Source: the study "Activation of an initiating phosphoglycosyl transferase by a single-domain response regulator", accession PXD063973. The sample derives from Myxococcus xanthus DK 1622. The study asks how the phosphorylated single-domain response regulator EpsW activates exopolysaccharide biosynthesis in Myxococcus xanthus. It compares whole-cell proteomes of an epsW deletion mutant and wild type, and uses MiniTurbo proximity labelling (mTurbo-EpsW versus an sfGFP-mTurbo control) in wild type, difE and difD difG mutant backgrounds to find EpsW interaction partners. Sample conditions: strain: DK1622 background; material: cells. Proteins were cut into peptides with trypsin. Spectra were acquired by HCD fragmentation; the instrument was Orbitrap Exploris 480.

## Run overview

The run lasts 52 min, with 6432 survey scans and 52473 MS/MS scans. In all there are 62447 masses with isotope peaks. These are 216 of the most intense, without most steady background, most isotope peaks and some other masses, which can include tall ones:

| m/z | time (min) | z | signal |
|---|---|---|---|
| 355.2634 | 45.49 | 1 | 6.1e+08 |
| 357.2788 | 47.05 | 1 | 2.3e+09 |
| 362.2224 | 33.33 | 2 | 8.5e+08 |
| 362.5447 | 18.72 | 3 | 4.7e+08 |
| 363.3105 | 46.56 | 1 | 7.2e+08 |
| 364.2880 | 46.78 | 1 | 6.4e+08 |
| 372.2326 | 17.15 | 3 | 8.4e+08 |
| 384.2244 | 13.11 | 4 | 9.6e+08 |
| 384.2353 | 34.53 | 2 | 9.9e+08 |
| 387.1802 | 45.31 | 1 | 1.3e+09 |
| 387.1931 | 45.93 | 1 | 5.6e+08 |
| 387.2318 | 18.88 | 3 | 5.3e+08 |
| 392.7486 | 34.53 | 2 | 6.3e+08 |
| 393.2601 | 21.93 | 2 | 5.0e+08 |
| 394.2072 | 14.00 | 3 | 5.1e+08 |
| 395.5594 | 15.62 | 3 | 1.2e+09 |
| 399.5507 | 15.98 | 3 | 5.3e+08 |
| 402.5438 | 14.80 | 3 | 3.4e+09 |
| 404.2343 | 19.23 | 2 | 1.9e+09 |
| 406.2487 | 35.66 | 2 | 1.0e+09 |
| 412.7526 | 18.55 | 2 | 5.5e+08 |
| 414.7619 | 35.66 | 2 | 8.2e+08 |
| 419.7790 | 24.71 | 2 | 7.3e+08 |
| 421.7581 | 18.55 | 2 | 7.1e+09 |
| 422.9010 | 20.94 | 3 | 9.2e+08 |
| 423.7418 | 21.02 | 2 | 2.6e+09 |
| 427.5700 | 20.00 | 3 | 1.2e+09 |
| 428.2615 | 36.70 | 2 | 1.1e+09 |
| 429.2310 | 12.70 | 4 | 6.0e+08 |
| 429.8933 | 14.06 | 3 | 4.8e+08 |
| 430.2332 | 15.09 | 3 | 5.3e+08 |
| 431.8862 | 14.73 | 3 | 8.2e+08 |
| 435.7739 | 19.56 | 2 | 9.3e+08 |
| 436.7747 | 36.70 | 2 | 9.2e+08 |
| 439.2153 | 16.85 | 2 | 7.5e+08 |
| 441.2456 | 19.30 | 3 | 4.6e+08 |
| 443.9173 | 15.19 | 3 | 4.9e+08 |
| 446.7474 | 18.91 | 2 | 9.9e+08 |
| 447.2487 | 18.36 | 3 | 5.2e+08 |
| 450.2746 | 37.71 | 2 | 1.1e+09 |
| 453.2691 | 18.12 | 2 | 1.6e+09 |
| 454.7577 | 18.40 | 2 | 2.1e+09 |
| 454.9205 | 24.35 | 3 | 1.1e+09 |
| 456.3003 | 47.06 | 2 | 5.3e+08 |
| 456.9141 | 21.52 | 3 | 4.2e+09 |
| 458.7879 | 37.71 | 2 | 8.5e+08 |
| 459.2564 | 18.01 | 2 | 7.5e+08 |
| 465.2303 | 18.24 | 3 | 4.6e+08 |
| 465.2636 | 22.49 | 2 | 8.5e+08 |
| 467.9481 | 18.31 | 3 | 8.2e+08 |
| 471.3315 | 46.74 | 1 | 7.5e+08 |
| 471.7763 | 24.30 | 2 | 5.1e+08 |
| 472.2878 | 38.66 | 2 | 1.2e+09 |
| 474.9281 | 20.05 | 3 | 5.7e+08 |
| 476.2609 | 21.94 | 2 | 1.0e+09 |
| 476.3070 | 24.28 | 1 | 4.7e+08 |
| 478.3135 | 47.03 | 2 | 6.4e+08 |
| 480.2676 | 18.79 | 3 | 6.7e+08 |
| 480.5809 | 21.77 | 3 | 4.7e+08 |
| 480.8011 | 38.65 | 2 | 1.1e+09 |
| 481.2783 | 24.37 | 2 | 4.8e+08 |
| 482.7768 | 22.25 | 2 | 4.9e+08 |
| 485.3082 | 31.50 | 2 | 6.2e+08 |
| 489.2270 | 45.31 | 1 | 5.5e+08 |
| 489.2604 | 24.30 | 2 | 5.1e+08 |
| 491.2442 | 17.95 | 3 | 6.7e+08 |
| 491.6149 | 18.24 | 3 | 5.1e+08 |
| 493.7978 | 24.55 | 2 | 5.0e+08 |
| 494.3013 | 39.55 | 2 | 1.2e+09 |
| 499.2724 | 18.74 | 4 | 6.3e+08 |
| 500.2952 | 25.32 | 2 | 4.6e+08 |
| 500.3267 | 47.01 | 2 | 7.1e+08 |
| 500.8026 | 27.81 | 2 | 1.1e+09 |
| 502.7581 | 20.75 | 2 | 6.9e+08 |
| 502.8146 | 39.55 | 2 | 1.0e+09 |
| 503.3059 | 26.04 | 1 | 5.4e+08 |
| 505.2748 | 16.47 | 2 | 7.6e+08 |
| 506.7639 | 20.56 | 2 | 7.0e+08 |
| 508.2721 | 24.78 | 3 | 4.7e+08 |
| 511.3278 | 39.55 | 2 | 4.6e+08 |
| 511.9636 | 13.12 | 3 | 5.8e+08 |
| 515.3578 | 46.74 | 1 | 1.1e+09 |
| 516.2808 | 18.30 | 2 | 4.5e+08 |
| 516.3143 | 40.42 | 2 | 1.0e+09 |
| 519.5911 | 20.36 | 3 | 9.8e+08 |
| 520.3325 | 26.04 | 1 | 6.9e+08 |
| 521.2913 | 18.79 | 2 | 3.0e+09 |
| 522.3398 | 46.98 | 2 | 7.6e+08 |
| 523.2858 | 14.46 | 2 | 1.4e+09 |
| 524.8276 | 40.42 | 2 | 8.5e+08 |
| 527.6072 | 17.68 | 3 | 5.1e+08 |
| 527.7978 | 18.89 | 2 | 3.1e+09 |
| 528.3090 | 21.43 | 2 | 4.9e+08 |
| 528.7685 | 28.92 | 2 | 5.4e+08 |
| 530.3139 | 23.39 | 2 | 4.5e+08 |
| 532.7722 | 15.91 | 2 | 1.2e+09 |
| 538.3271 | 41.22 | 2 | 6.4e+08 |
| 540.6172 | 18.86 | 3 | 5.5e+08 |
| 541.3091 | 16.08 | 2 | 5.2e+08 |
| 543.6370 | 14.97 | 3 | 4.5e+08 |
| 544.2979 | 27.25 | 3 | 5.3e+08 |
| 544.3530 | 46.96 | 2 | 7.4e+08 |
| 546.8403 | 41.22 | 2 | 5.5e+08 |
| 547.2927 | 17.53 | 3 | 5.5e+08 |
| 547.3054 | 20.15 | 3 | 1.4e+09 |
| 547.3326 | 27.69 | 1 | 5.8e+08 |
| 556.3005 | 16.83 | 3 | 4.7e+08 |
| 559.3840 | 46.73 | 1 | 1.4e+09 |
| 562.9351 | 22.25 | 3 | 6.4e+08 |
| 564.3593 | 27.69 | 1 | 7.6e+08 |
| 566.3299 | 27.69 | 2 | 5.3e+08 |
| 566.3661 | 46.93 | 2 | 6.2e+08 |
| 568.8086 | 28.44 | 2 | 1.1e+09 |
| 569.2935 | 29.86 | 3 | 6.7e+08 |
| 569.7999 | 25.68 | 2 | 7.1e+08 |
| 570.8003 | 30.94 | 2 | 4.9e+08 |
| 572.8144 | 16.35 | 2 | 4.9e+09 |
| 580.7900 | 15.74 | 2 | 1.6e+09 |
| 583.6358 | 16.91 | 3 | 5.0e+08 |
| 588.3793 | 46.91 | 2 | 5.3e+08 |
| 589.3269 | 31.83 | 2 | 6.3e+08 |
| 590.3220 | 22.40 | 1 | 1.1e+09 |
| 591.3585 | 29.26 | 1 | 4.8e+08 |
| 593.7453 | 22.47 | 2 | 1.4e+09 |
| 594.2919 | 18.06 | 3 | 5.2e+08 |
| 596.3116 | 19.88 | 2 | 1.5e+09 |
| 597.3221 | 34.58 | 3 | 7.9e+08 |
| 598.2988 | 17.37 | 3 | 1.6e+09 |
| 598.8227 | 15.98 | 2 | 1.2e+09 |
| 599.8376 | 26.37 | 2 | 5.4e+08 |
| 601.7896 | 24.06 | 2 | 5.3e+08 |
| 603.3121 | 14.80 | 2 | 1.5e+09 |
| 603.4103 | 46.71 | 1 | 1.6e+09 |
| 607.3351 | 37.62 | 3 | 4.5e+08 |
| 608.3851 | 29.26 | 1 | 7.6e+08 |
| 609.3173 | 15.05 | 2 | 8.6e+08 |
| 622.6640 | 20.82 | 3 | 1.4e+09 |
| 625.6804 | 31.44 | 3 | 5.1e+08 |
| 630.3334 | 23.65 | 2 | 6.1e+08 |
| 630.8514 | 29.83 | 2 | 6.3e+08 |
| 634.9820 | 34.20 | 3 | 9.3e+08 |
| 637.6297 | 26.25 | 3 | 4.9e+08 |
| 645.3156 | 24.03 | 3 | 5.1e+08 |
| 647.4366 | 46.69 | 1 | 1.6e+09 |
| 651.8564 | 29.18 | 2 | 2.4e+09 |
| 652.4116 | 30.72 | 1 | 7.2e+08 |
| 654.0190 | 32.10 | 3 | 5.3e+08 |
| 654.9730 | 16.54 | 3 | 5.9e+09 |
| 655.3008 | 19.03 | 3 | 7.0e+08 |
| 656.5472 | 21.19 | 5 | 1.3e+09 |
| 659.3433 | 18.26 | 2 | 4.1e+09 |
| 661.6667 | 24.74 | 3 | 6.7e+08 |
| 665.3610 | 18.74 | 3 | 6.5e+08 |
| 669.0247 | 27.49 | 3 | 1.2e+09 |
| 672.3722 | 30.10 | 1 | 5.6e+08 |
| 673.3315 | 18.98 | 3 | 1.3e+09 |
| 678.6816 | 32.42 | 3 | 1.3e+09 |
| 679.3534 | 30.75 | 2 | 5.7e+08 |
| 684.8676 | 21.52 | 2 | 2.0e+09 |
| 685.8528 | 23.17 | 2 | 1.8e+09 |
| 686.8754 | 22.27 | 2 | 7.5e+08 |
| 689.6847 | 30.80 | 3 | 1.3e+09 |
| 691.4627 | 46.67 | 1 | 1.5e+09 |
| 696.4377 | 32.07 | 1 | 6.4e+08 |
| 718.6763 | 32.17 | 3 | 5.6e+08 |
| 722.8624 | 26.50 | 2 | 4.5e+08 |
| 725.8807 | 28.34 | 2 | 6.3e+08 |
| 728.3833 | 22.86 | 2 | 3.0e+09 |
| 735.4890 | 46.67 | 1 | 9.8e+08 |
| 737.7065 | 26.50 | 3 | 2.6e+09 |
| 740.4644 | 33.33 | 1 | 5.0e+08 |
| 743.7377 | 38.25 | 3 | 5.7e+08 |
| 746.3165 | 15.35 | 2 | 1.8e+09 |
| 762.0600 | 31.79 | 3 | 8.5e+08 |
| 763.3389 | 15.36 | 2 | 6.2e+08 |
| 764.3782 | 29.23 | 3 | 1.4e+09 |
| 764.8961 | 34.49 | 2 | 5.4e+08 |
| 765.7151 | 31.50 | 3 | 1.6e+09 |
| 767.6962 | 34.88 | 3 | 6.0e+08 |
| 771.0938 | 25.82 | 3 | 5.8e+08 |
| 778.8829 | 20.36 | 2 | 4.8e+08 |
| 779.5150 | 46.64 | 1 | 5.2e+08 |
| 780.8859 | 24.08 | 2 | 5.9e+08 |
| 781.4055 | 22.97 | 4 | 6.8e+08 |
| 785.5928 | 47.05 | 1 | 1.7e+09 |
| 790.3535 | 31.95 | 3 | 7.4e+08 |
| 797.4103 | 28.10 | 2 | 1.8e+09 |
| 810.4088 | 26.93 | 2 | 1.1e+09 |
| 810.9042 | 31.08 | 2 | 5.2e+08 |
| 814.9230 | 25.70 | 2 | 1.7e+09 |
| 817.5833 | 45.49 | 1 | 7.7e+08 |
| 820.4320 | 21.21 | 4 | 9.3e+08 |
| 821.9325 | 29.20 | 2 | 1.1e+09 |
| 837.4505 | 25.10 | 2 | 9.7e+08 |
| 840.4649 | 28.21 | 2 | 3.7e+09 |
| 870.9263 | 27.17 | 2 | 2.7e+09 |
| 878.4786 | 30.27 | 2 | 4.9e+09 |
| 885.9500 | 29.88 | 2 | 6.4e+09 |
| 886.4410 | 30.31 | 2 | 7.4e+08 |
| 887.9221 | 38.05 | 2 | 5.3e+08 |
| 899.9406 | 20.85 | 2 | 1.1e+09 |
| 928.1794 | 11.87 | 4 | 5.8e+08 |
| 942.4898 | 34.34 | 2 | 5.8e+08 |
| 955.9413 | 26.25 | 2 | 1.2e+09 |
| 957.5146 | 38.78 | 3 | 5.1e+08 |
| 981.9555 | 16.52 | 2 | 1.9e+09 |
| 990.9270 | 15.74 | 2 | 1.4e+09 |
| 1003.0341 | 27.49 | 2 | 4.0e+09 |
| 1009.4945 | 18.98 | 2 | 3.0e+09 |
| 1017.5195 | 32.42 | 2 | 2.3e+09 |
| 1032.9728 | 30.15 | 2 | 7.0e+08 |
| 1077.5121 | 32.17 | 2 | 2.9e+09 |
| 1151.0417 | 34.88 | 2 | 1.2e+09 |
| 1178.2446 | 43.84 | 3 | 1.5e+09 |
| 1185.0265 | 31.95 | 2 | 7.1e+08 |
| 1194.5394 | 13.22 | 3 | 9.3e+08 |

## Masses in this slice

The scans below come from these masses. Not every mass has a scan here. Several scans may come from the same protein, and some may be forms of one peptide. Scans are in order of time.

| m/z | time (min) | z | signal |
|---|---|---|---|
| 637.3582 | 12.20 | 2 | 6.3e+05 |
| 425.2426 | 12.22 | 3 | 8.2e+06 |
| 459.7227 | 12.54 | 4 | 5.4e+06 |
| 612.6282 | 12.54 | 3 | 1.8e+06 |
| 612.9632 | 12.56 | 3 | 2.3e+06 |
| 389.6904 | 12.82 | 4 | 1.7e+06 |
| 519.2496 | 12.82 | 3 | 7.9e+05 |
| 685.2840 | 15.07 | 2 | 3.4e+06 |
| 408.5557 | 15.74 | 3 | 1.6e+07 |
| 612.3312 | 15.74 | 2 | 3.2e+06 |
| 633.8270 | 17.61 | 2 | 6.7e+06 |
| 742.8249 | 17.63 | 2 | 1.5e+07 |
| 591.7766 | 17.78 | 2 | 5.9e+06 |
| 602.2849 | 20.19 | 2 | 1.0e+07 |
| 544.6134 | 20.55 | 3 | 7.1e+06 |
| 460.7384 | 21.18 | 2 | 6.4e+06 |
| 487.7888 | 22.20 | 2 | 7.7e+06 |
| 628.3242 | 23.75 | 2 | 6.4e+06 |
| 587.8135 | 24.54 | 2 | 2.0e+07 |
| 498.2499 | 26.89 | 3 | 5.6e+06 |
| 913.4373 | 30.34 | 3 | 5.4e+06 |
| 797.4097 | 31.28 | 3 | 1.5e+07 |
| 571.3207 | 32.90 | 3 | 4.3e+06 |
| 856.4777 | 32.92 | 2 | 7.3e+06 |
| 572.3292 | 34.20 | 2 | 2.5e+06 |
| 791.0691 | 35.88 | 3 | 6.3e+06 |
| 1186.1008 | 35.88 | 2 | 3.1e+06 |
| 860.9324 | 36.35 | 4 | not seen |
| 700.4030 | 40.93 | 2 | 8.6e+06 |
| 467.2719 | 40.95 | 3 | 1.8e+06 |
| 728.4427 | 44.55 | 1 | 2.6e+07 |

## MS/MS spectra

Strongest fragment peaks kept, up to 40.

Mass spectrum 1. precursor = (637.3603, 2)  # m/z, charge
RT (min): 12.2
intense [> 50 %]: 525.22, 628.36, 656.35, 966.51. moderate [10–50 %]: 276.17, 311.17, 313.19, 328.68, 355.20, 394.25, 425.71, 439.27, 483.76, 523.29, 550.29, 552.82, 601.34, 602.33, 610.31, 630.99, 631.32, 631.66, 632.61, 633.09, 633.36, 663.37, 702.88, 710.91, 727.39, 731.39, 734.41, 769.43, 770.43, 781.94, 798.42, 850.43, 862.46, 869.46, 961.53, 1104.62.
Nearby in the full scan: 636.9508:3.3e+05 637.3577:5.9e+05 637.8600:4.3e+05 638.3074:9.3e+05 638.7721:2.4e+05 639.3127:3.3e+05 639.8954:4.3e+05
Top hit: QALVQAIHHTR (prob. 99%)
Source protein: Acyl-CoA dehydrogenase (MXAN_7311, Q1CVZ9)
Interpreted peaks: y2 (276.17), b3 (313.19), b4-H2O (394.25), b5-NH3 (523.29), y4 (550.29), p-H2O²⁺ (628.36), y5 (663.37), y6 (734.41), y7 (862.46), y8 (961.53)

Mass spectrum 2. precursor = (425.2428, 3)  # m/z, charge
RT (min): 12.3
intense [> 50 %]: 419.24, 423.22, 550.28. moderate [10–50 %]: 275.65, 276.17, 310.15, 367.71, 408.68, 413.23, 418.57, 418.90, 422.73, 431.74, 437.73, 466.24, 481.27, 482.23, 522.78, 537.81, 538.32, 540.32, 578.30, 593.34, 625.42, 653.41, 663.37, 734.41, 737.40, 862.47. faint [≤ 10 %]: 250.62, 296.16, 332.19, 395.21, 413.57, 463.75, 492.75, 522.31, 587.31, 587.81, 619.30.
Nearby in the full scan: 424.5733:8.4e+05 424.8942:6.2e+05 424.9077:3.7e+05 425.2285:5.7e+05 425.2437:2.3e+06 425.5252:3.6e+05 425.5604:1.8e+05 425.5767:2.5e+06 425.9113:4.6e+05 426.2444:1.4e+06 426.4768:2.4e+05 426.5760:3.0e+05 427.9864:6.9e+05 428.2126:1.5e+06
The same neutral mass as scan 1, in a different charge state and at about the same time. Shared peaks include that scan's y4, y5, y6 and y7.
Top hit: QALVQAIHHTR (prob. 99%)
Source protein: Acyl-CoA dehydrogenase (MXAN_7311, Q1CVZ9)
Interpreted peaks: y4²⁺ (275.65), b3-NH3 (296.16), y5²⁺ (332.19), y6²⁺ (367.71), y3 (413.23), p-H2O³⁺ (419.24), y7-NH3²⁺ (423.22), y7²⁺ (431.74), y8²⁺ (481.27), b5-H2O (522.31), y9²⁺ (537.81), y4 (550.28), b6-H2O (593.34), y5 (663.37), y6 (734.41), y7 (862.47)
Further peaks fit a co-eluting peptide: RLVGNLHSGYR (3+), giving y4 (482.23), b5 (540.32), y5 (619.30), b6 (653.41)

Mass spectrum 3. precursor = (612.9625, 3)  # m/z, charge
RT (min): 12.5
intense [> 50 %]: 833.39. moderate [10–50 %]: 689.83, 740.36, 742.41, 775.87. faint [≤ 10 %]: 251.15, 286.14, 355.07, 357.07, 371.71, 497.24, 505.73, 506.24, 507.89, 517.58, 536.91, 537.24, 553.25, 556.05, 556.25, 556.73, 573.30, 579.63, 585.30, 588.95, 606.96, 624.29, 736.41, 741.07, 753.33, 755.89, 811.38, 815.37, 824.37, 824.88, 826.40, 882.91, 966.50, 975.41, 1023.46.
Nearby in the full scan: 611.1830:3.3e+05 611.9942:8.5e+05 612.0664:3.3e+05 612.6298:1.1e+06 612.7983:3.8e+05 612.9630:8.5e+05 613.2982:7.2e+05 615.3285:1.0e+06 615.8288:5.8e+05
Top hit: AVDATPRDEKEAAFC[Carbamidomethyl]R at M+1 (prob. 99%)
Source protein: Acyl-CoA dehydrogenase (MXAN_7311, Q1CVZ9)
Interpreted peaks: b3 (286.14), y4 (553.25), y15³⁺ (588.95), p-NH3³⁺ (606.96), y5 (624.29), y11²⁺ (689.83), y12²⁺ (740.36), y6 (753.33), y13²⁺ (775.87), y14-H2O²⁺ (824.37), y14-NH3²⁺ (824.88), b8 (826.40), y14²⁺ (833.39), y15²⁺ (882.91)

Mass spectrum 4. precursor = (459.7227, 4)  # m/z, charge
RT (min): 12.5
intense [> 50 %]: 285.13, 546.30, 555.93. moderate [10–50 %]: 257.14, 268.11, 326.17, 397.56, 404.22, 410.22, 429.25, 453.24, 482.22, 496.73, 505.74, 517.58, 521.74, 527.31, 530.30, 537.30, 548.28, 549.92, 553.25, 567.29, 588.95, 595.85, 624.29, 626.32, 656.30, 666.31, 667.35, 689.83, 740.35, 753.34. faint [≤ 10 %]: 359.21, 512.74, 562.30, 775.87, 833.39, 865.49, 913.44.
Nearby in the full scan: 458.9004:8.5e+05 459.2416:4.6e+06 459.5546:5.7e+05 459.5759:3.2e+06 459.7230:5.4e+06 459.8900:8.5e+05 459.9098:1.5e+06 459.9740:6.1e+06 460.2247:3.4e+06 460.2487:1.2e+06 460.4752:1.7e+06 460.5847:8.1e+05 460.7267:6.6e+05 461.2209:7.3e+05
Top hit: AVDATPRDEKEAAFC[Carbamidomethyl]R (prob. 99%)
Source protein: Acyl-CoA dehydrogenase (MXAN_7311, Q1CVZ9)
Interpreted peaks: y3 (482.22), y8-H2O²⁺ (496.73), y8²⁺ (505.74), y13³⁺ (517.58), y4 (553.25), y14³⁺ (555.93), y15³⁺ (588.95), y5 (624.29), PRDEK internal (626.32), y11²⁺ (689.83), y12²⁺ (740.35), y6 (753.34), y13²⁺ (775.87), y14²⁺ (833.39)

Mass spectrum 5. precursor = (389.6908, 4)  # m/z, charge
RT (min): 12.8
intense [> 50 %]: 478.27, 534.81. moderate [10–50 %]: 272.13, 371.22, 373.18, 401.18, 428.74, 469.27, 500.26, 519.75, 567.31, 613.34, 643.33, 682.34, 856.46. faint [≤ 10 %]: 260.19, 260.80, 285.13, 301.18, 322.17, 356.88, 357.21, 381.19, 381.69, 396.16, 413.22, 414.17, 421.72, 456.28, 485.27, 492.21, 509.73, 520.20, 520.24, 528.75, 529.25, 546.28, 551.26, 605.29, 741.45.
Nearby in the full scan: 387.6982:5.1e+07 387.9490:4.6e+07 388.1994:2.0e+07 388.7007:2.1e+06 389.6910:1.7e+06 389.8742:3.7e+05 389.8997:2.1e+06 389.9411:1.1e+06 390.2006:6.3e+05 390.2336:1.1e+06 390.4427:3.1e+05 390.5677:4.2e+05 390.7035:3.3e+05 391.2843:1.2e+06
Top hit: RDEVEFHPAYHR (prob. 99%)
Source protein: Acyl-CoA dehydrogenase (MXAN_7311, Q1CVZ9)
Interpreted peaks: y6³⁺ (260.80), b2 (272.13), y5²⁺ (322.17), a3 (373.18), EFH-H2O internal (396.16), b3 (401.18), EFH internal (414.17), y8-H2O²⁺ (519.75), y8-NH3²⁺ (520.24), y8²⁺ (528.75), y4-NH3 (529.25), y4 (546.28), y5 (643.33)
Further peaks fit a co-eluting peptide: VLVDKLSHTR (3+), giving y3 (413.22), y4 (500.26), y5 (613.34), y7 (856.46)

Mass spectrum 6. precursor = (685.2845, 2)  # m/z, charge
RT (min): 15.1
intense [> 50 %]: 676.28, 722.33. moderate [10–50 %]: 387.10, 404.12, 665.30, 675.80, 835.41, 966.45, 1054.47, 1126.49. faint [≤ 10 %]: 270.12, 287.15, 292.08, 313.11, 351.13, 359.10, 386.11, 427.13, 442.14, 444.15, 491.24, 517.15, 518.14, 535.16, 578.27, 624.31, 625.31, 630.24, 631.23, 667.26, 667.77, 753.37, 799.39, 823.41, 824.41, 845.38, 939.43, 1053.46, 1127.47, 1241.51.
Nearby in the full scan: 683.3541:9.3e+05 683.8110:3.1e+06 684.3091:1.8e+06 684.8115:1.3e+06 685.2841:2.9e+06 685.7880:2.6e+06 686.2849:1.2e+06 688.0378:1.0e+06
Top hit: QDC[Carbamidomethyl]MIGSSGQMR (prob. 99%)
Source protein: Acyl-CoA dehydrogenase (MXAN_7311, Q1CVZ9)
Interpreted peaks: C[Carbamidomethyl]M internal (292.08), b3-H2O (386.11), b3-NH3 (387.10), b3 (404.12), y4 (491.24), b4-H2O (517.15), b4-NH3 (518.14), b4 (535.16), y5 (578.27), b5-H2O (630.24), b5-NH3 (631.23), y6 (665.30), p-H2O²⁺ (676.28), y7 (722.33), y8 (835.41), y9 (966.45), y10 (1126.49), y11 (1241.51)

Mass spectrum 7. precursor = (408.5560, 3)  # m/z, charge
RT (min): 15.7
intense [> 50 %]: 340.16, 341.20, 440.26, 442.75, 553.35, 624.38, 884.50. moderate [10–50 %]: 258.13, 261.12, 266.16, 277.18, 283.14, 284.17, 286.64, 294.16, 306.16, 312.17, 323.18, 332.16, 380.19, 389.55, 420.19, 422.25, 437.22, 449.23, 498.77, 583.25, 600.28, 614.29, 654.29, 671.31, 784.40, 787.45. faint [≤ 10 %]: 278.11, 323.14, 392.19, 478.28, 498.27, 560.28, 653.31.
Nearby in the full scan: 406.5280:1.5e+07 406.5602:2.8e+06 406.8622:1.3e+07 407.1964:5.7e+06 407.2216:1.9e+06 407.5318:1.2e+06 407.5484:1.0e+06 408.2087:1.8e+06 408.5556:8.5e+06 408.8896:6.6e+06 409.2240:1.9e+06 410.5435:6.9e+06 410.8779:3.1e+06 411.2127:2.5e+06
Top hit: GPGQPYALVGHK (prob. 98%)
Source protein: Acyl-CoA dehydrogenase (MXAN_7311, Q1CVZ9)
Interpreted peaks: PY internal (261.12), y2-H2O (266.16), y5²⁺ (277.18), PGQ internal (283.14), y2 (284.17), VGH internal (294.16), a4 (312.17), b4-NH3 (323.14), y3-H2O (323.18), PYA internal (332.16), b4 (340.16), y3 (341.20), PGQP internal (380.19), y11³⁺ (389.55), b5-NH3 (420.19), y4-H2O (422.25), b5 (437.22), y4 (440.26), y8²⁺ (442.75), y9-NH3²⁺ (498.27), y5 (553.35), b6-NH3 (583.25), b6 (600.28), PGQPYA internal (614.29), y6 (624.38), b7-NH3 (654.29), b7 (671.31), b8 (784.40), y7 (787.45), y8 (884.50)

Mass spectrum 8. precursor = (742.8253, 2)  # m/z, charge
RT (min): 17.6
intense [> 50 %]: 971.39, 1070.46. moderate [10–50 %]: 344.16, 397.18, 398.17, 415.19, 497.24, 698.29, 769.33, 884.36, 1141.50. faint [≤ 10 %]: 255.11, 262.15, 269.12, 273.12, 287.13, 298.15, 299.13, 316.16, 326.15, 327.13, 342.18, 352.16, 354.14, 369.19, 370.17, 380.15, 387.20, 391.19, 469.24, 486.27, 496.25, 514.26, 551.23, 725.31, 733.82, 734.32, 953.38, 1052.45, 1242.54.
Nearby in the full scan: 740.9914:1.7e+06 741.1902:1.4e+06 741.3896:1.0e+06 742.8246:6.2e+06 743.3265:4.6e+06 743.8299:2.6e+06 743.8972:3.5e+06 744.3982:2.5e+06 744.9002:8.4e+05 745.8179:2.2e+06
Top hit: AGNTAVSDAFC[Carbamidomethyl]ESR (prob. 99%)
Source protein: Acyl-CoA dehydrogenase (MXAN_7311, Q1CVZ9)
Interpreted peaks: GNT-H2O internal (255.11), y2 (262.15), NTA-H2O internal (269.12), GNT internal (273.12), NTA internal (287.13), a4 (316.16), b4-H2O (326.15), b4-NH3 (327.13), b4 (344.16), a5 (387.20), y3 (391.19), b5-H2O (397.18), b5-NH3 (398.17), b5 (415.19), a6 (486.27), b6-H2O (496.25), b6-NH3 (497.24), b6 (514.26), y4 (551.23), y5 (698.29), p-H2O²⁺ (733.82), p-NH3²⁺ (734.32), y6 (769.33), y7 (884.36), y8-H2O (953.38), y8 (971.39), y9-H2O (1052.45), y9 (1070.46), y10 (1141.50), y11 (1242.54)

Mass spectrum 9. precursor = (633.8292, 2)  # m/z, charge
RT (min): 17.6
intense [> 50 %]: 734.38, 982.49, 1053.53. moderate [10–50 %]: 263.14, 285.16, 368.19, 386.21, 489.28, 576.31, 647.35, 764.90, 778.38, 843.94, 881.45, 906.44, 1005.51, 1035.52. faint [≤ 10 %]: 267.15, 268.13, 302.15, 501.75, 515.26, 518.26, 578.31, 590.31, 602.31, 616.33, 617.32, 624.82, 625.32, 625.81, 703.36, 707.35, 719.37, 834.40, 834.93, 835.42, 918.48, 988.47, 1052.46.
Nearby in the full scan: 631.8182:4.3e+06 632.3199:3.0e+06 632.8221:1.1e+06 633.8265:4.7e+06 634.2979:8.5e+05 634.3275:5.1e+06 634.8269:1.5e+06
Top hit: NVATFSASGTVGR (prob. 90%)
Source protein: Subtilisin-like protease PopC (popC, Q1DFT5)
Interpreted peaks: b3-H2O (267.15), b3-NH3 (268.13), b3 (285.16), b4-H2O (368.19), b4 (386.21), y5 (489.28), b5-H2O (515.26), y11-H2O²⁺ (518.26), y6 (576.31), p-H2O²⁺ (624.82), p-NH3²⁺ (625.32), y7 (647.35), y8 (734.38), y9 (881.45), y10 (982.49), b11 (1035.52), y11 (1053.53)

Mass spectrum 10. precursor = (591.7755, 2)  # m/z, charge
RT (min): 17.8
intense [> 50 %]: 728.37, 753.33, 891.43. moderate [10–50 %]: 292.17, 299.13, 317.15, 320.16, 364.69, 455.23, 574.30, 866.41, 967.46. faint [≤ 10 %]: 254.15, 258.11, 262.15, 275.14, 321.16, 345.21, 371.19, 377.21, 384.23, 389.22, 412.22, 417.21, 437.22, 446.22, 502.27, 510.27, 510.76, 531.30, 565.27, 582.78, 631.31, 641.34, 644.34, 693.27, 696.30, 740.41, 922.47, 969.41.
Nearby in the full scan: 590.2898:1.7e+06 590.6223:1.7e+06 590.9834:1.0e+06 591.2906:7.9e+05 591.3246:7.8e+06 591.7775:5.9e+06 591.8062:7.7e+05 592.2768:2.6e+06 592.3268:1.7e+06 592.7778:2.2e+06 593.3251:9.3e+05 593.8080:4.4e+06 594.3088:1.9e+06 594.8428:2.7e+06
Top hit: SGATIGMGMTEK (prob. 99%)
Source protein: Acyl-CoA dehydrogenase (MXAN_7311, Q1CVZ9)
Interpreted peaks: b4-H2O (299.13), b4 (317.15), y3 (377.21), b5-H2O (412.22), y5 (565.27), y6 (696.30), y7 (753.33), y8 (866.41), y9 (967.46)

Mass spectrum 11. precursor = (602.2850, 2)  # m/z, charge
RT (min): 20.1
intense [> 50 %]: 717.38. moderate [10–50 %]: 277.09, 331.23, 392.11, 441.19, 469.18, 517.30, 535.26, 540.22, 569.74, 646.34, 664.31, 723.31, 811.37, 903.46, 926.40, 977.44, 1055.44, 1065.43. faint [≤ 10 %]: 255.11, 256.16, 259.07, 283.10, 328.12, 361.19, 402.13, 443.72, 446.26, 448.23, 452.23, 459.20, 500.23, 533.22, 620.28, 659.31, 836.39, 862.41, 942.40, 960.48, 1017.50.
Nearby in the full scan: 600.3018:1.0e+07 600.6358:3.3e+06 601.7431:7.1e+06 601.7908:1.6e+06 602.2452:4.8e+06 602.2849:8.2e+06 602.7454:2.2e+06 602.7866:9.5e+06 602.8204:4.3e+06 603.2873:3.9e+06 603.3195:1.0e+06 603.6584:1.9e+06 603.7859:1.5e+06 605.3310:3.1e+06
Top hit: EGGGWAEADLAK (prob. 99%)
Source protein: Acyl-CoA dehydrogenase (MXAN_7311, Q1CVZ9)
Interpreted peaks: b4-H2O (283.10), y3 (331.23), y8-NH3²⁺ (443.72), y4 (446.26), y8²⁺ (452.23), b5-H2O (469.18), y5 (517.30), b6-H2O (540.22), y6 (646.34), y7 (717.38), y8 (903.46), y9 (960.48), y10 (1017.50)
Further peaks fit a co-eluting peptide: M[Oxidation]EDFESSWR (2+), giving b2 (277.09), b3 (392.11), y3 (448.23), y4 (535.26), y5 (664.31), y6 (811.37), y7 (926.40), y8 (1055.44)

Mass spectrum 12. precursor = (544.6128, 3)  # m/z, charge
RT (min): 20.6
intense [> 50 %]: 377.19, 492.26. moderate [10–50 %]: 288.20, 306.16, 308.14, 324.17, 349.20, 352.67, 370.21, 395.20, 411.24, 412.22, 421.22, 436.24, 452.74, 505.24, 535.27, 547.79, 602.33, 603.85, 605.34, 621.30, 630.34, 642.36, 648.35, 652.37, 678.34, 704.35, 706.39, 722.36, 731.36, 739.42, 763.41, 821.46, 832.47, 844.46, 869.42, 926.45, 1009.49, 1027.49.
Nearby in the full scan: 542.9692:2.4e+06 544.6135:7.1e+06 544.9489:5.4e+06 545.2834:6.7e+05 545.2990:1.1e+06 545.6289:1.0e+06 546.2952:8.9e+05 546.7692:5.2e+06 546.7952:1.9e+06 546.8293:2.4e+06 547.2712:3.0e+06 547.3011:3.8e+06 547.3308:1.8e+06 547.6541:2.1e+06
Top hit: LGGAHGQTFGTLPAHAP (prob. 99%)
Source protein: Acyl-CoA dehydrogenase (MXAN_7311, Q1CVZ9)
Interpreted peaks: y3-H2O (306.16), y3 (324.17), b8-H2O²⁺ (352.67), y4-H2O (377.19), y4 (395.20), b5 (436.24), y5 (492.26), b11-H2O²⁺ (505.24), y6 (605.34), b7 (621.30), b8-H2O (704.35), y7 (706.39), b8 (722.36), y15²⁺ (731.36), y8 (763.41), b9 (869.42), b10 (926.45), b11-H2O (1009.49), b11 (1027.49)

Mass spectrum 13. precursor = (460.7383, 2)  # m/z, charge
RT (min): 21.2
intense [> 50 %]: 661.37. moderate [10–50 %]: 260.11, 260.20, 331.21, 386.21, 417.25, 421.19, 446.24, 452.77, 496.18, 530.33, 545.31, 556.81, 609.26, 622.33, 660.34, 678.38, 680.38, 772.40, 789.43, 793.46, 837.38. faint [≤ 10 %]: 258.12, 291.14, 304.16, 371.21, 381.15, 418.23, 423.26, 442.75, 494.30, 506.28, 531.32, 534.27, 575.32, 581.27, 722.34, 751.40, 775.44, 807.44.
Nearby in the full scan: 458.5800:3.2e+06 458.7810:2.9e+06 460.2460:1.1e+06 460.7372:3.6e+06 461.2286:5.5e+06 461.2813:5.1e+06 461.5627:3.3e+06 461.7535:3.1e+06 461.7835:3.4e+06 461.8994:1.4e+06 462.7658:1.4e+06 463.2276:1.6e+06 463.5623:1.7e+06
Top hit: MQMLIER (prob. 99%)
Source protein: Acyl-CoA dehydrogenase (MXAN_7311, Q1CVZ9)
Interpreted peaks: b2 (260.11), y2 (304.16), y6-H2O²⁺ (386.21), y3 (417.25), y4 (530.33), y5 (661.37), y6-NH3 (772.40), y6 (789.43)

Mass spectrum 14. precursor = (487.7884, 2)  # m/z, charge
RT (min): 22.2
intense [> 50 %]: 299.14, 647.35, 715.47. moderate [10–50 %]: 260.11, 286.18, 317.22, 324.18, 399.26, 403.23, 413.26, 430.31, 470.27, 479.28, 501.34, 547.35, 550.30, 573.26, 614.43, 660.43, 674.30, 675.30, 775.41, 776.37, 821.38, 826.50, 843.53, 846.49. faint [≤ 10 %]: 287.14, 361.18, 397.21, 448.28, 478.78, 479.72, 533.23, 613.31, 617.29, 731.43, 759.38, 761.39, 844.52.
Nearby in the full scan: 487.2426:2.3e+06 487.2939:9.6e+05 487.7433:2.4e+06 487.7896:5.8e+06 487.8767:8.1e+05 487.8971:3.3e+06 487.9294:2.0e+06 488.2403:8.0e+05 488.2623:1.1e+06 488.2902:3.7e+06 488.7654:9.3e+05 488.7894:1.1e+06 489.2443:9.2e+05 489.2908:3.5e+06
Top hit: MQTLAIVAK (prob. 99%)
Source protein: NAD kinase (nadK, A0A7Y4IJL1)
Interpreted peaks: b2 (260.11), TLA internal (286.18), y3 (317.22), TLAI internal (399.26), y8-H2O²⁺ (413.26), y4 (430.31), p-NH3²⁺ (479.28), y5 (501.34), y6 (614.43), y7 (715.47), y8-NH3 (826.50), y8 (843.53)

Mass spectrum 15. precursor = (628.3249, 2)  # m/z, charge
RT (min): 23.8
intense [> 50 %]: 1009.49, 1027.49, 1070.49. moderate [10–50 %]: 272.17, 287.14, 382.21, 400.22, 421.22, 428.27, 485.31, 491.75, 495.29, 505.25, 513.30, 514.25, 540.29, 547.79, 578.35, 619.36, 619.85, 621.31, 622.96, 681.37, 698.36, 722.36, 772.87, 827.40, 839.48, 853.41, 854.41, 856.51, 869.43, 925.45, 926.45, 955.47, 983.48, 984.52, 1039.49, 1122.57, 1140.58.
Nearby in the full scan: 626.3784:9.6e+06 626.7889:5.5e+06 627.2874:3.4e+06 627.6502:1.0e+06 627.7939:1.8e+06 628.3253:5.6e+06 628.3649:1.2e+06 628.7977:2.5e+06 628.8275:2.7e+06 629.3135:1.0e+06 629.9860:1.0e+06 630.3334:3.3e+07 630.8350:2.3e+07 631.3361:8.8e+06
Against scan 12, this peptide measures about 376.18 Da lighter. The peaks in common include scan 12's b7, b8, b9, b10 and b11.
Top hit: LGGAHGQTFGTLP (prob. 99%)
Source protein: Acyl-CoA dehydrogenase (MXAN_7311, Q1CVZ9)
Interpreted peaks: GQT internal (287.14), b11-H2O²⁺ (505.25), b11²⁺ (514.25), b7 (621.31), b8 (722.36), b9 (869.43), b10 (926.45), b11-H2O (1009.49), b11 (1027.49), b12-H2O (1122.57), b12 (1140.58)

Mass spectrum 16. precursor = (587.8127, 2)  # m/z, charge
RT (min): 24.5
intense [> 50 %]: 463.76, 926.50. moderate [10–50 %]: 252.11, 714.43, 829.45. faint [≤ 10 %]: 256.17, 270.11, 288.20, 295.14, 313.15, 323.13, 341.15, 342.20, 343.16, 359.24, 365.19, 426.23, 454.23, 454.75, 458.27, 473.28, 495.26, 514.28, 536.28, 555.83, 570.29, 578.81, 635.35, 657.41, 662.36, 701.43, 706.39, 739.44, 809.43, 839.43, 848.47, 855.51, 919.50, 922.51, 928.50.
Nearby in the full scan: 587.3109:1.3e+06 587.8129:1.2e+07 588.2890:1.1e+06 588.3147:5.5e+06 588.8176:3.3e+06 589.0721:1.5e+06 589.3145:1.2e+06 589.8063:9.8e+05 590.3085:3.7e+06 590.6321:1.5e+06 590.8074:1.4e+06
Top hit: FTPDGALNAIR (prob. 99%)
Source protein: Acyl-CoA dehydrogenase (MXAN_7311, Q1CVZ9)
Interpreted peaks: PDG internal (270.11), y2 (288.20), PDGA internal (341.15), y3 (359.24), PDGAL internal (454.23), y9-H2O²⁺ (454.75), y9²⁺ (463.76), y4 (473.28), y10²⁺ (514.28), p-H2O²⁺ (578.81), y6 (657.41), y7 (714.43), y8 (829.45), y9 (926.50)

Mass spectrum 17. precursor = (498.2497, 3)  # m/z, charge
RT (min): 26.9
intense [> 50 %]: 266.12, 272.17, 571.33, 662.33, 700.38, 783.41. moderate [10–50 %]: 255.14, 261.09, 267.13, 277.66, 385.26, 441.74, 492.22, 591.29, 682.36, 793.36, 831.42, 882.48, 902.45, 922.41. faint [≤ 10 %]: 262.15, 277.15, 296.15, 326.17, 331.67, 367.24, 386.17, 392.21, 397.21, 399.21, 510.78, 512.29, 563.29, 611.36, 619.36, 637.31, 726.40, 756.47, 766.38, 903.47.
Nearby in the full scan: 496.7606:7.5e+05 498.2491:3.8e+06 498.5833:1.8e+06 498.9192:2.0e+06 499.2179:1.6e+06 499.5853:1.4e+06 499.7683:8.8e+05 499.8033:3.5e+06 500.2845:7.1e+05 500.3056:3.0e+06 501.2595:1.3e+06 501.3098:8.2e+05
Top hit: HQPEVAMEWLPR (prob. 99%)
Source protein: Acyl-CoA dehydrogenase (MXAN_7311, Q1CVZ9)
Interpreted peaks: y2-NH3 (255.14), ME internal (261.09), b2 (266.12), y2 (272.17), y4-NH3²⁺ (277.66), b5²⁺ (296.15), PEV internal (326.17), b6²⁺ (331.67), y3 (385.26), PEVA internal (397.21), b4 (492.22), a5 (563.29), y4 (571.33), b5 (591.29), b6 (662.33), y5-H2O (682.36), y5 (700.38), b7 (793.36), y6 (831.42), y7 (902.45), b8 (922.41)

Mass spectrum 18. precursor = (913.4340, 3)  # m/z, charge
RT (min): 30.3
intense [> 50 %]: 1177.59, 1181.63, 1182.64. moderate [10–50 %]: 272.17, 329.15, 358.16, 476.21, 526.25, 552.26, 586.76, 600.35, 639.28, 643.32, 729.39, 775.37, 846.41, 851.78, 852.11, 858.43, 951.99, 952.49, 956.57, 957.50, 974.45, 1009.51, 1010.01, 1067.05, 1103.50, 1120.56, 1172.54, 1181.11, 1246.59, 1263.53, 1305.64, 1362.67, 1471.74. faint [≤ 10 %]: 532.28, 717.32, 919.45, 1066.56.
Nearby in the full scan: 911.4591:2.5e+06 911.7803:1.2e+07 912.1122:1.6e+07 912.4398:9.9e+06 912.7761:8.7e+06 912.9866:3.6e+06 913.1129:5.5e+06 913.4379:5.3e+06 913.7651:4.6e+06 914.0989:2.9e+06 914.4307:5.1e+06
Top hit: TPSFVNEAQEC[Carbamidomethyl]LGGAGYVEETNLPR (prob. 90%)
Source protein: Acyl-CoA dehydrogenase (MXAN_7311, Q1CVZ9)
Interpreted peaks: y2 (272.17), EAQ internal (329.15), VEE internal (358.16), b5 (532.28), y5 (600.35), y6 (729.39), b7 (775.37), b8 (846.41), y7 (858.43), y8 (957.50), b9 (974.45), b10 (1103.50), y9 (1120.56), y10 (1177.59), b11 (1263.53), y12 (1305.64), y13 (1362.67)

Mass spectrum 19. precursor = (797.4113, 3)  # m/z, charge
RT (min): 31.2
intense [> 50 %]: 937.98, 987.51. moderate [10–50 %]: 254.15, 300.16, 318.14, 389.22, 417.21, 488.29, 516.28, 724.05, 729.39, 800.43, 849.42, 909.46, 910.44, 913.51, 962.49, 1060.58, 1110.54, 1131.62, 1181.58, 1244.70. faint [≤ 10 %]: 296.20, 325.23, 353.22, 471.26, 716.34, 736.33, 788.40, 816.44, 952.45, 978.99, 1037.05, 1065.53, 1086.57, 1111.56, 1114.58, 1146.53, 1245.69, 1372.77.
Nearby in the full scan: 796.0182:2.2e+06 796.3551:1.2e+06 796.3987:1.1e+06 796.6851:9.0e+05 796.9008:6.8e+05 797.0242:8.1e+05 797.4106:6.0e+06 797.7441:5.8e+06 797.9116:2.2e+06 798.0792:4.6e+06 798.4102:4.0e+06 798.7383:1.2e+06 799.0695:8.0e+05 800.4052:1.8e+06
Top hit: YGPVVGGEMQQLAFLANENKPK (prob. 99%)
Source protein: Acyl-CoA dehydrogenase (MXAN_7311, Q1CVZ9)
Interpreted peaks: GPV internal (254.15), PVV internal (296.20), b3 (318.14), GPVV internal (353.22), a4 (389.22), b4 (417.21), a5 (488.29), b5 (516.28), y20³⁺ (724.05), y6 (729.39), y7 (800.43), y14²⁺ (816.44), y16²⁺ (909.46), y8 (913.51), y17²⁺ (937.98), y18-NH3²⁺ (978.99), y18²⁺ (987.51), y19²⁺ (1037.05), y9 (1060.58), y10 (1131.62), b11 (1146.53), y11 (1244.70), y12 (1372.77)

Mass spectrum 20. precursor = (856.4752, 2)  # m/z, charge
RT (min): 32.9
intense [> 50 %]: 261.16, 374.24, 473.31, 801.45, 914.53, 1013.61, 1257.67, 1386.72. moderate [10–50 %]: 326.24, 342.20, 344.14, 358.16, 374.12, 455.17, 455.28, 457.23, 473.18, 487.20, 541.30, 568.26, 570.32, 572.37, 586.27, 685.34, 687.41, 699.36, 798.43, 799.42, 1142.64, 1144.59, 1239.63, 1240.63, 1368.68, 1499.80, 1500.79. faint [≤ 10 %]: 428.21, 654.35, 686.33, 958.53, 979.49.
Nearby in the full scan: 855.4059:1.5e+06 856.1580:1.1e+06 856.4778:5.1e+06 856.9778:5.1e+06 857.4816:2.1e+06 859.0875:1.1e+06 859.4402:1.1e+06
Top hit: VLIEDEVLNDVVINK (prob. 99%)
Source protein: NAD kinase (nadK, A0A7Y4IJL1)
Interpreted peaks: y2 (261.16), b3 (326.24), EVL internal (342.20), DEV internal (344.14), IED internal (358.16), EDE internal (374.12), y3 (374.24), NDVV internal (428.21), b4 (455.28), DEVL internal (457.23), y4 (473.31), IEDE internal (487.20), b5 (570.32), y5 (572.37), y12-NH3²⁺ (685.34), y6 (687.41), b6 (699.36), b7 (798.43), y7 (801.45), y8 (914.53), y9 (1013.61), y10 (1142.64), b11 (1239.63), y11-NH3 (1240.63), y11 (1257.67), y12-H2O (1368.68), y12 (1386.72), y13 (1499.80), y13+i (1500.79)

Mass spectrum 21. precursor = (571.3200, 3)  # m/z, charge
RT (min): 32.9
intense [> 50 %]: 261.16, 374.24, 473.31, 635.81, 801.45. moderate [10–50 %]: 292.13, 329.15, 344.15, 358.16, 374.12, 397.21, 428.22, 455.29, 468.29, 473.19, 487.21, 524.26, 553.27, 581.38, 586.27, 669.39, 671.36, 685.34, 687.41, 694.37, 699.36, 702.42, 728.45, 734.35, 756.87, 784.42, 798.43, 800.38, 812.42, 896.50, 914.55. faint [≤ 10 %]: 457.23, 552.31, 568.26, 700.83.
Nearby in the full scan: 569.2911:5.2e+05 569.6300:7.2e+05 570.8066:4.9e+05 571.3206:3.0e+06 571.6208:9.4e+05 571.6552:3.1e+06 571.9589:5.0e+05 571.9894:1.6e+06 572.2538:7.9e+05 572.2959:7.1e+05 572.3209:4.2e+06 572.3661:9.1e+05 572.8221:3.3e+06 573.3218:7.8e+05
The same neutral mass as scan 20, in a different charge state and at about the same time. Shared peaks include that scan's b4, b6, b7, y2, y3, y4, y6 and y7.
Top hit: VLIEDEVLNDVVINK (prob. 99%)
Source protein: NAD kinase (nadK, A0A7Y4IJL1)
Interpreted peaks: y2 (261.16), NDV internal (329.15), DEV internal (344.15), IED internal (358.16), EDE internal (374.12), y3 (374.24), NDVV internal (428.22), b4 (455.29), DEVL internal (457.23), EDEV internal (473.19), y4 (473.31), IEDE internal (487.21), b5-H2O (552.31), y6-H2O (669.39), a6 (671.36), y12-NH3²⁺ (685.34), y6 (687.41), b6 (699.36), y7-NH3 (784.42), b7 (798.43), y7 (801.45)

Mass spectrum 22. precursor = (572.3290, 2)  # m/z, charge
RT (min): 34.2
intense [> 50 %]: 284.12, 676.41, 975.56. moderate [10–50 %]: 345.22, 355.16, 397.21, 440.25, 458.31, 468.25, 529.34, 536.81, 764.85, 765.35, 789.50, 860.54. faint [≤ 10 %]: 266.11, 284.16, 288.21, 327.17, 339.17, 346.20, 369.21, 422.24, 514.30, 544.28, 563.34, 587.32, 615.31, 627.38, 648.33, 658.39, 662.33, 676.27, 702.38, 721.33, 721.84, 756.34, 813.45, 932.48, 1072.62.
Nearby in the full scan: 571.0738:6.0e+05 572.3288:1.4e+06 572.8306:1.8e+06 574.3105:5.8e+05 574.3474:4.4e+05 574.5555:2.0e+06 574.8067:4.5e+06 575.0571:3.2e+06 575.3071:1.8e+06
Top hit: APDALFALGLR (prob. 99%)
Source protein: Subtilisin-like protease PopC (popC, Q1DFT5)
Interpreted peaks: b3-H2O (266.11), b3 (284.12), y2 (288.21), a4 (327.17), y3 (345.22), b4 (355.16), PDAL internal (397.21), a5 (440.25), y4 (458.31), b5 (468.25), y5 (529.34), y10²⁺ (536.81), a6 (587.32), b6 (615.31), y6 (676.41), y7 (789.50), y8 (860.54), y9 (975.56), y10 (1072.62)

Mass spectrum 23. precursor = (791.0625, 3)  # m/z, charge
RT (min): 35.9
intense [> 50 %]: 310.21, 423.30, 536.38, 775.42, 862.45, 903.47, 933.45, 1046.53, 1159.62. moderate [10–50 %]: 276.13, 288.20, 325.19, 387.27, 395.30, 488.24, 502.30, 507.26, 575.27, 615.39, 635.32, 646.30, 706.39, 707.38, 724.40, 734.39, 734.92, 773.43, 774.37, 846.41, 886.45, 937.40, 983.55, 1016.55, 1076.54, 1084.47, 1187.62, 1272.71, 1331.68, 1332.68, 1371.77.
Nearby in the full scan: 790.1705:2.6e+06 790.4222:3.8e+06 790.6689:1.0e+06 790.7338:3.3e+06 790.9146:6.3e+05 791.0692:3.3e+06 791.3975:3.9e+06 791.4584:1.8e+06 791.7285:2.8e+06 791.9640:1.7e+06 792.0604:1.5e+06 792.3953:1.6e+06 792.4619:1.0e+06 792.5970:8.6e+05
Top hit: QAPLNSIWEGSGNIQC[Carbamidomethyl]LDVLR at M+1 (prob. 40%); or QAPLNSIWEGSGN[Deamidated]IQC[Carbamidomethyl]LDVLR (prob. 10%); or QAPLN[Deamidated]SIWEGSGNIQC[Carbamidomethyl]LDVLR (prob. 5%); or other (prob. 45%)
Source protein: Acyl-CoA dehydrogenase (MXAN_7311, Q1CVZ9), if the peptide is right
Interpreted peaks under the best match: y2 (288.20), PLN internal (325.19), y3 (387.27), y4 (502.30), b5-NH3 (507.26), y5 (615.39), b7-H2O (706.39), b7-NH3 (707.38), b7 (724.40), y6 (775.42), y7-NH3 (886.45), y7 (903.47), y8 (1016.55), y10 (1187.62), y12 (1331.68), y12+i (1332.68)

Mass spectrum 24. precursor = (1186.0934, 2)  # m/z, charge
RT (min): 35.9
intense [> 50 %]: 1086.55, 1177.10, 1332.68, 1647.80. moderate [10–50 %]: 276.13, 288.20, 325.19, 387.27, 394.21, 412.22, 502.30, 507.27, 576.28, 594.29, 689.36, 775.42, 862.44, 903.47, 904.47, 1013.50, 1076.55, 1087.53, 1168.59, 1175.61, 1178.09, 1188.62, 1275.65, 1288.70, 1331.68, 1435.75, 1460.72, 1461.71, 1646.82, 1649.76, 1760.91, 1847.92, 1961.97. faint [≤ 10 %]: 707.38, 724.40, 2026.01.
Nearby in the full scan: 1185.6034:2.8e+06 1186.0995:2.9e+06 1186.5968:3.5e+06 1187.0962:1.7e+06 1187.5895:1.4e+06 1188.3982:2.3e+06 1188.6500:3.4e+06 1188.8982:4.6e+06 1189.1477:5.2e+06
Top hit: QAPLNSIWEGSGN[Deamidated]IQC[Carbamidomethyl]LDVLR (prob. 80%); or QAPLNSIWEGSGNIQ[Deamidated]C[Carbamidomethyl]LDVLR (prob. 10%)
The peaks do not settle the modification site.
Source protein: Acyl-CoA dehydrogenase (MXAN_7311, Q1CVZ9)
Interpreted peaks under the best match: y2 (288.20), PLN internal (325.19), y3 (387.27), PLNS internal (412.22), y4 (502.30), b6-NH3 (594.29), b7-NH3 (707.38), b7 (724.40), y6 (775.42), y7 (903.47), y7+i (904.47), y19²⁺ (1086.55), p-H2O²⁺ (1177.10), y10 (1188.62), y11 (1275.65), y12 (1332.68), y13 (1461.71), y14 (1647.80), y15 (1760.91), y16 (1847.92), y17 (1961.97)

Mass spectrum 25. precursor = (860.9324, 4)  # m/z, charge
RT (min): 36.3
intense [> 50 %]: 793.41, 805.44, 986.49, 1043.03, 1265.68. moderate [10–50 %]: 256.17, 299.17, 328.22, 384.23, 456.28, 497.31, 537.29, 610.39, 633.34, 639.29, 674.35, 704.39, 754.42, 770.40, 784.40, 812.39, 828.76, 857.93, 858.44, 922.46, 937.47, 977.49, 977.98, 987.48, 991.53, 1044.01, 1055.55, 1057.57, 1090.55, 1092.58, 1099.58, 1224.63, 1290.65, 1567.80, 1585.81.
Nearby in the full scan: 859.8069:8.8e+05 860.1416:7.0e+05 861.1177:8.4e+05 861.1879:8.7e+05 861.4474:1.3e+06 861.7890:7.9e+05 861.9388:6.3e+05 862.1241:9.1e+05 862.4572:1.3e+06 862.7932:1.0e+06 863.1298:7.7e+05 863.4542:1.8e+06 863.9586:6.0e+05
Top hit: NAIAAGFLTHEVTNQPPPLEYDAWTTDTVLR (prob. 60%); or other (prob. 40%)
Source protein: Acyl-CoA dehydrogenase (MXAN_7311, Q1CVZ9), if the peptide is right
Interpreted peaks: b3 (299.17), y6 (704.39), b15²⁺ (784.40), y7 (805.44), y16²⁺ (937.47), y8 (991.53), b12 (1224.63), b15 (1567.80)
Further peaks fit a co-eluting peptide: AAIQLLQEEPVVAETMAIHNTFR (3+), giving b3 (256.17), b4 (384.23), b5 (497.31), b6 (610.39), y9 (1090.55), y14 (1585.81)

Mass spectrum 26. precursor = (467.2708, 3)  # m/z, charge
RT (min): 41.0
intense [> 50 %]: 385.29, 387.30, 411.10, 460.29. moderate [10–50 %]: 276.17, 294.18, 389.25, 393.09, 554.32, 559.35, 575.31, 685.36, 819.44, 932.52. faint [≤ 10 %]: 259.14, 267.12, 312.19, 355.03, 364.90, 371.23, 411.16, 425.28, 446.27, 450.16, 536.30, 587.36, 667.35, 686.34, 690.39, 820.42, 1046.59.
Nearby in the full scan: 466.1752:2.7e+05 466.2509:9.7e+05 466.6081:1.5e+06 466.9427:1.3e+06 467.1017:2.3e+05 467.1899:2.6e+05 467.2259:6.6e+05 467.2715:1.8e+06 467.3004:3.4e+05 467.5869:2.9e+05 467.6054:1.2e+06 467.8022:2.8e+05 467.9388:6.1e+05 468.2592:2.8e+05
Top hit: GVPTILEMVALTR (prob. 99%)
Source protein: Acyl-CoA dehydrogenase (MXAN_7311, Q1CVZ9)
Interpreted peaks: y2-NH3 (259.14), y2 (276.17), PTI-H2O internal (294.18), PTI internal (312.19), y3 (389.25), PTIL internal (425.28), y4 (460.29), PTILE internal (554.32), y5 (559.35), PTILEM internal (685.36), y6 (690.39), y7 (819.44), y8 (932.52)

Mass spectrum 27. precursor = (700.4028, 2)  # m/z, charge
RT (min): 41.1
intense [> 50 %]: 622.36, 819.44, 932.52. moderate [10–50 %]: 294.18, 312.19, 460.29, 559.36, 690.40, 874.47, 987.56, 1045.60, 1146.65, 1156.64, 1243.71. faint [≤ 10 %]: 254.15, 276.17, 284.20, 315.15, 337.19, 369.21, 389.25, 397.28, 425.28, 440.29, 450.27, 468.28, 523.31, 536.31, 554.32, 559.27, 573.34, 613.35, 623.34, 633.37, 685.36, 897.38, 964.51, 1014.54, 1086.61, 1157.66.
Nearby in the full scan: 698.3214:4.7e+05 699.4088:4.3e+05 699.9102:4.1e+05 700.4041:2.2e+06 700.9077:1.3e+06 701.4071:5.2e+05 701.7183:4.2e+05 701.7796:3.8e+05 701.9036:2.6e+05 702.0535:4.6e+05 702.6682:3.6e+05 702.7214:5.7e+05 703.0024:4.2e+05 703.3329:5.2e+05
Same neutral mass as scan 26, at another charge and at about the same time. The peaks in common include scan 26's y2, y3, y4, y5, y6, y7 and y8.
Top hit: GVPTILEMVALTR (prob. 99%)
Source protein: Acyl-CoA dehydrogenase (MXAN_7311, Q1CVZ9)
Interpreted peaks: b3 (254.15), y2 (276.17), VAL internal (284.20), PTI-H2O internal (294.18), PTI internal (312.19), b4-H2O (337.19), y3 (389.25), PTIL internal (425.28), a5 (440.29), b5-H2O (450.27), y4 (460.29), b5 (468.28), y9²⁺ (523.31), PTILE internal (554.32), y5 (559.36), y11-H2O²⁺ (613.35), y11²⁺ (622.36), PTILEM internal (685.36), y6 (690.40), y7 (819.44), y8 (932.52), y9 (1045.60), y10 (1146.65), y11 (1243.71)

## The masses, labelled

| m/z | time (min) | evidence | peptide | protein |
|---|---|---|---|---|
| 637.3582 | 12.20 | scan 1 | QALVQAIHHTR | Acyl-CoA dehydrogenase (Q1CVZ9) |
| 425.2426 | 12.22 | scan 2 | QALVQAIHHTR | Acyl-CoA dehydrogenase (Q1CVZ9) |
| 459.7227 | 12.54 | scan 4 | AVDATPRDEKEAAFC[Carbamidomethyl]R | Acyl-CoA dehydrogenase (Q1CVZ9) |
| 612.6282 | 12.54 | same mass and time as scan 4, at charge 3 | AVDATPRDEKEAAFC[Carbamidomethyl]R | Acyl-CoA dehydrogenase (Q1CVZ9) |
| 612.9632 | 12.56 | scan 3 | AVDATPRDEKEAAFC[Carbamidomethyl]R at M+1 | Acyl-CoA dehydrogenase (Q1CVZ9) |
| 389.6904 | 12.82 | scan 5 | RDEVEFHPAYHR | Acyl-CoA dehydrogenase (Q1CVZ9) |
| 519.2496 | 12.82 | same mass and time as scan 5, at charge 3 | RDEVEFHPAYHR | Acyl-CoA dehydrogenase (Q1CVZ9) |
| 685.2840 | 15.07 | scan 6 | QDC[Carbamidomethyl]MIGSSGQMR | Acyl-CoA dehydrogenase (Q1CVZ9) |
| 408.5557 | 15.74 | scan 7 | GPGQPYALVGHK | Acyl-CoA dehydrogenase (Q1CVZ9) |
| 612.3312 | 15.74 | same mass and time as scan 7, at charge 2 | GPGQPYALVGHK | Acyl-CoA dehydrogenase (Q1CVZ9) |
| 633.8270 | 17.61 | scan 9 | NVATFSASGTVGR | popC |
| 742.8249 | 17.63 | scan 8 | AGNTAVSDAFC[Carbamidomethyl]ESR | Acyl-CoA dehydrogenase (Q1CVZ9) |
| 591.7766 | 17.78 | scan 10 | SGATIGMGMTEK | Acyl-CoA dehydrogenase (Q1CVZ9) |
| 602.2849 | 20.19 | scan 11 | EGGGWAEADLAK | Acyl-CoA dehydrogenase (Q1CVZ9) |
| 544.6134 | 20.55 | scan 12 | LGGAHGQTFGTLPAHAP | Acyl-CoA dehydrogenase (Q1CVZ9) |
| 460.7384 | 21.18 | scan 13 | MQMLIER | Acyl-CoA dehydrogenase (Q1CVZ9) |
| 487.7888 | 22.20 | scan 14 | MQTLAIVAK | nadK |
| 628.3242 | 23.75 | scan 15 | LGGAHGQTFGTLP | Acyl-CoA dehydrogenase (Q1CVZ9) |
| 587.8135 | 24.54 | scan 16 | FTPDGALNAIR | Acyl-CoA dehydrogenase (Q1CVZ9) |
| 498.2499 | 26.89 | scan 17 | HQPEVAMEWLPR | Acyl-CoA dehydrogenase (Q1CVZ9) |
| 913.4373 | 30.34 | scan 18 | TPSFVNEAQEC[Carbamidomethyl]LGGAGYVEETNLPR | Acyl-CoA dehydrogenase (Q1CVZ9) |
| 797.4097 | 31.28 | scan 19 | YGPVVGGEMQQLAFLANENKPK | Acyl-CoA dehydrogenase (Q1CVZ9) |
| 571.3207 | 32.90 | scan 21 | VLIEDEVLNDVVINK | nadK |
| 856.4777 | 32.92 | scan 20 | VLIEDEVLNDVVINK | nadK |
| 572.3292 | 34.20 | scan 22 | APDALFALGLR | popC |
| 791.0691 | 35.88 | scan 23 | QAPLNSIWEGSGNIQC[Carbamidomethyl]LDVLR at M+1 (only a guess) | Acyl-CoA dehydrogenase (Q1CVZ9), if the peptide is right |
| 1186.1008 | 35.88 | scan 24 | QAPLNSIWEGSGN[Deamidated]IQC[Carbamidomethyl]LDVLR (site uncertain) | Acyl-CoA dehydrogenase (Q1CVZ9) |
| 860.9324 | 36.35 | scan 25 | NAIAAGFLTHEVTNQPPPLEYDAWTTDTVLR (uncertain) | Acyl-CoA dehydrogenase (Q1CVZ9), if the peptide is right |
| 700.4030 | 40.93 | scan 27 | GVPTILEMVALTR | Acyl-CoA dehydrogenase (Q1CVZ9) |
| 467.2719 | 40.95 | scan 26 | GVPTILEMVALTR | Acyl-CoA dehydrogenase (Q1CVZ9) |
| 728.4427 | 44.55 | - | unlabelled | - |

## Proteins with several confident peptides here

- Scans 1, 2, 3, 4, 5, 6, 7, 8, 10, 11, 12, 13, 15, 16, 17, 18, 19, 24, 26 and 27: 17 peptides of Acyl-CoA dehydrogenase (MXAN_7311, Q1CVZ9). These scans cover residues 41-74, 85-96, 153-164, 181-192, 213-224, 253-263, 297-332, 371-386, 400-424, 428-448 and 514-551 of its 558 residues. Scans 23 and 25 may belong here too.
- Scans 9 and 22: 2 peptides of Subtilisin-like protease PopC (popC, Q1DFT5). These scans cover residues 44-54 and 377-389 of its 475 residues.
- Scans 14, 20 and 21: 2 peptides of NAD kinase (nadK, A0A7Y4IJL1). These scans cover residues 1-9 and 130-144 of its 281 residues.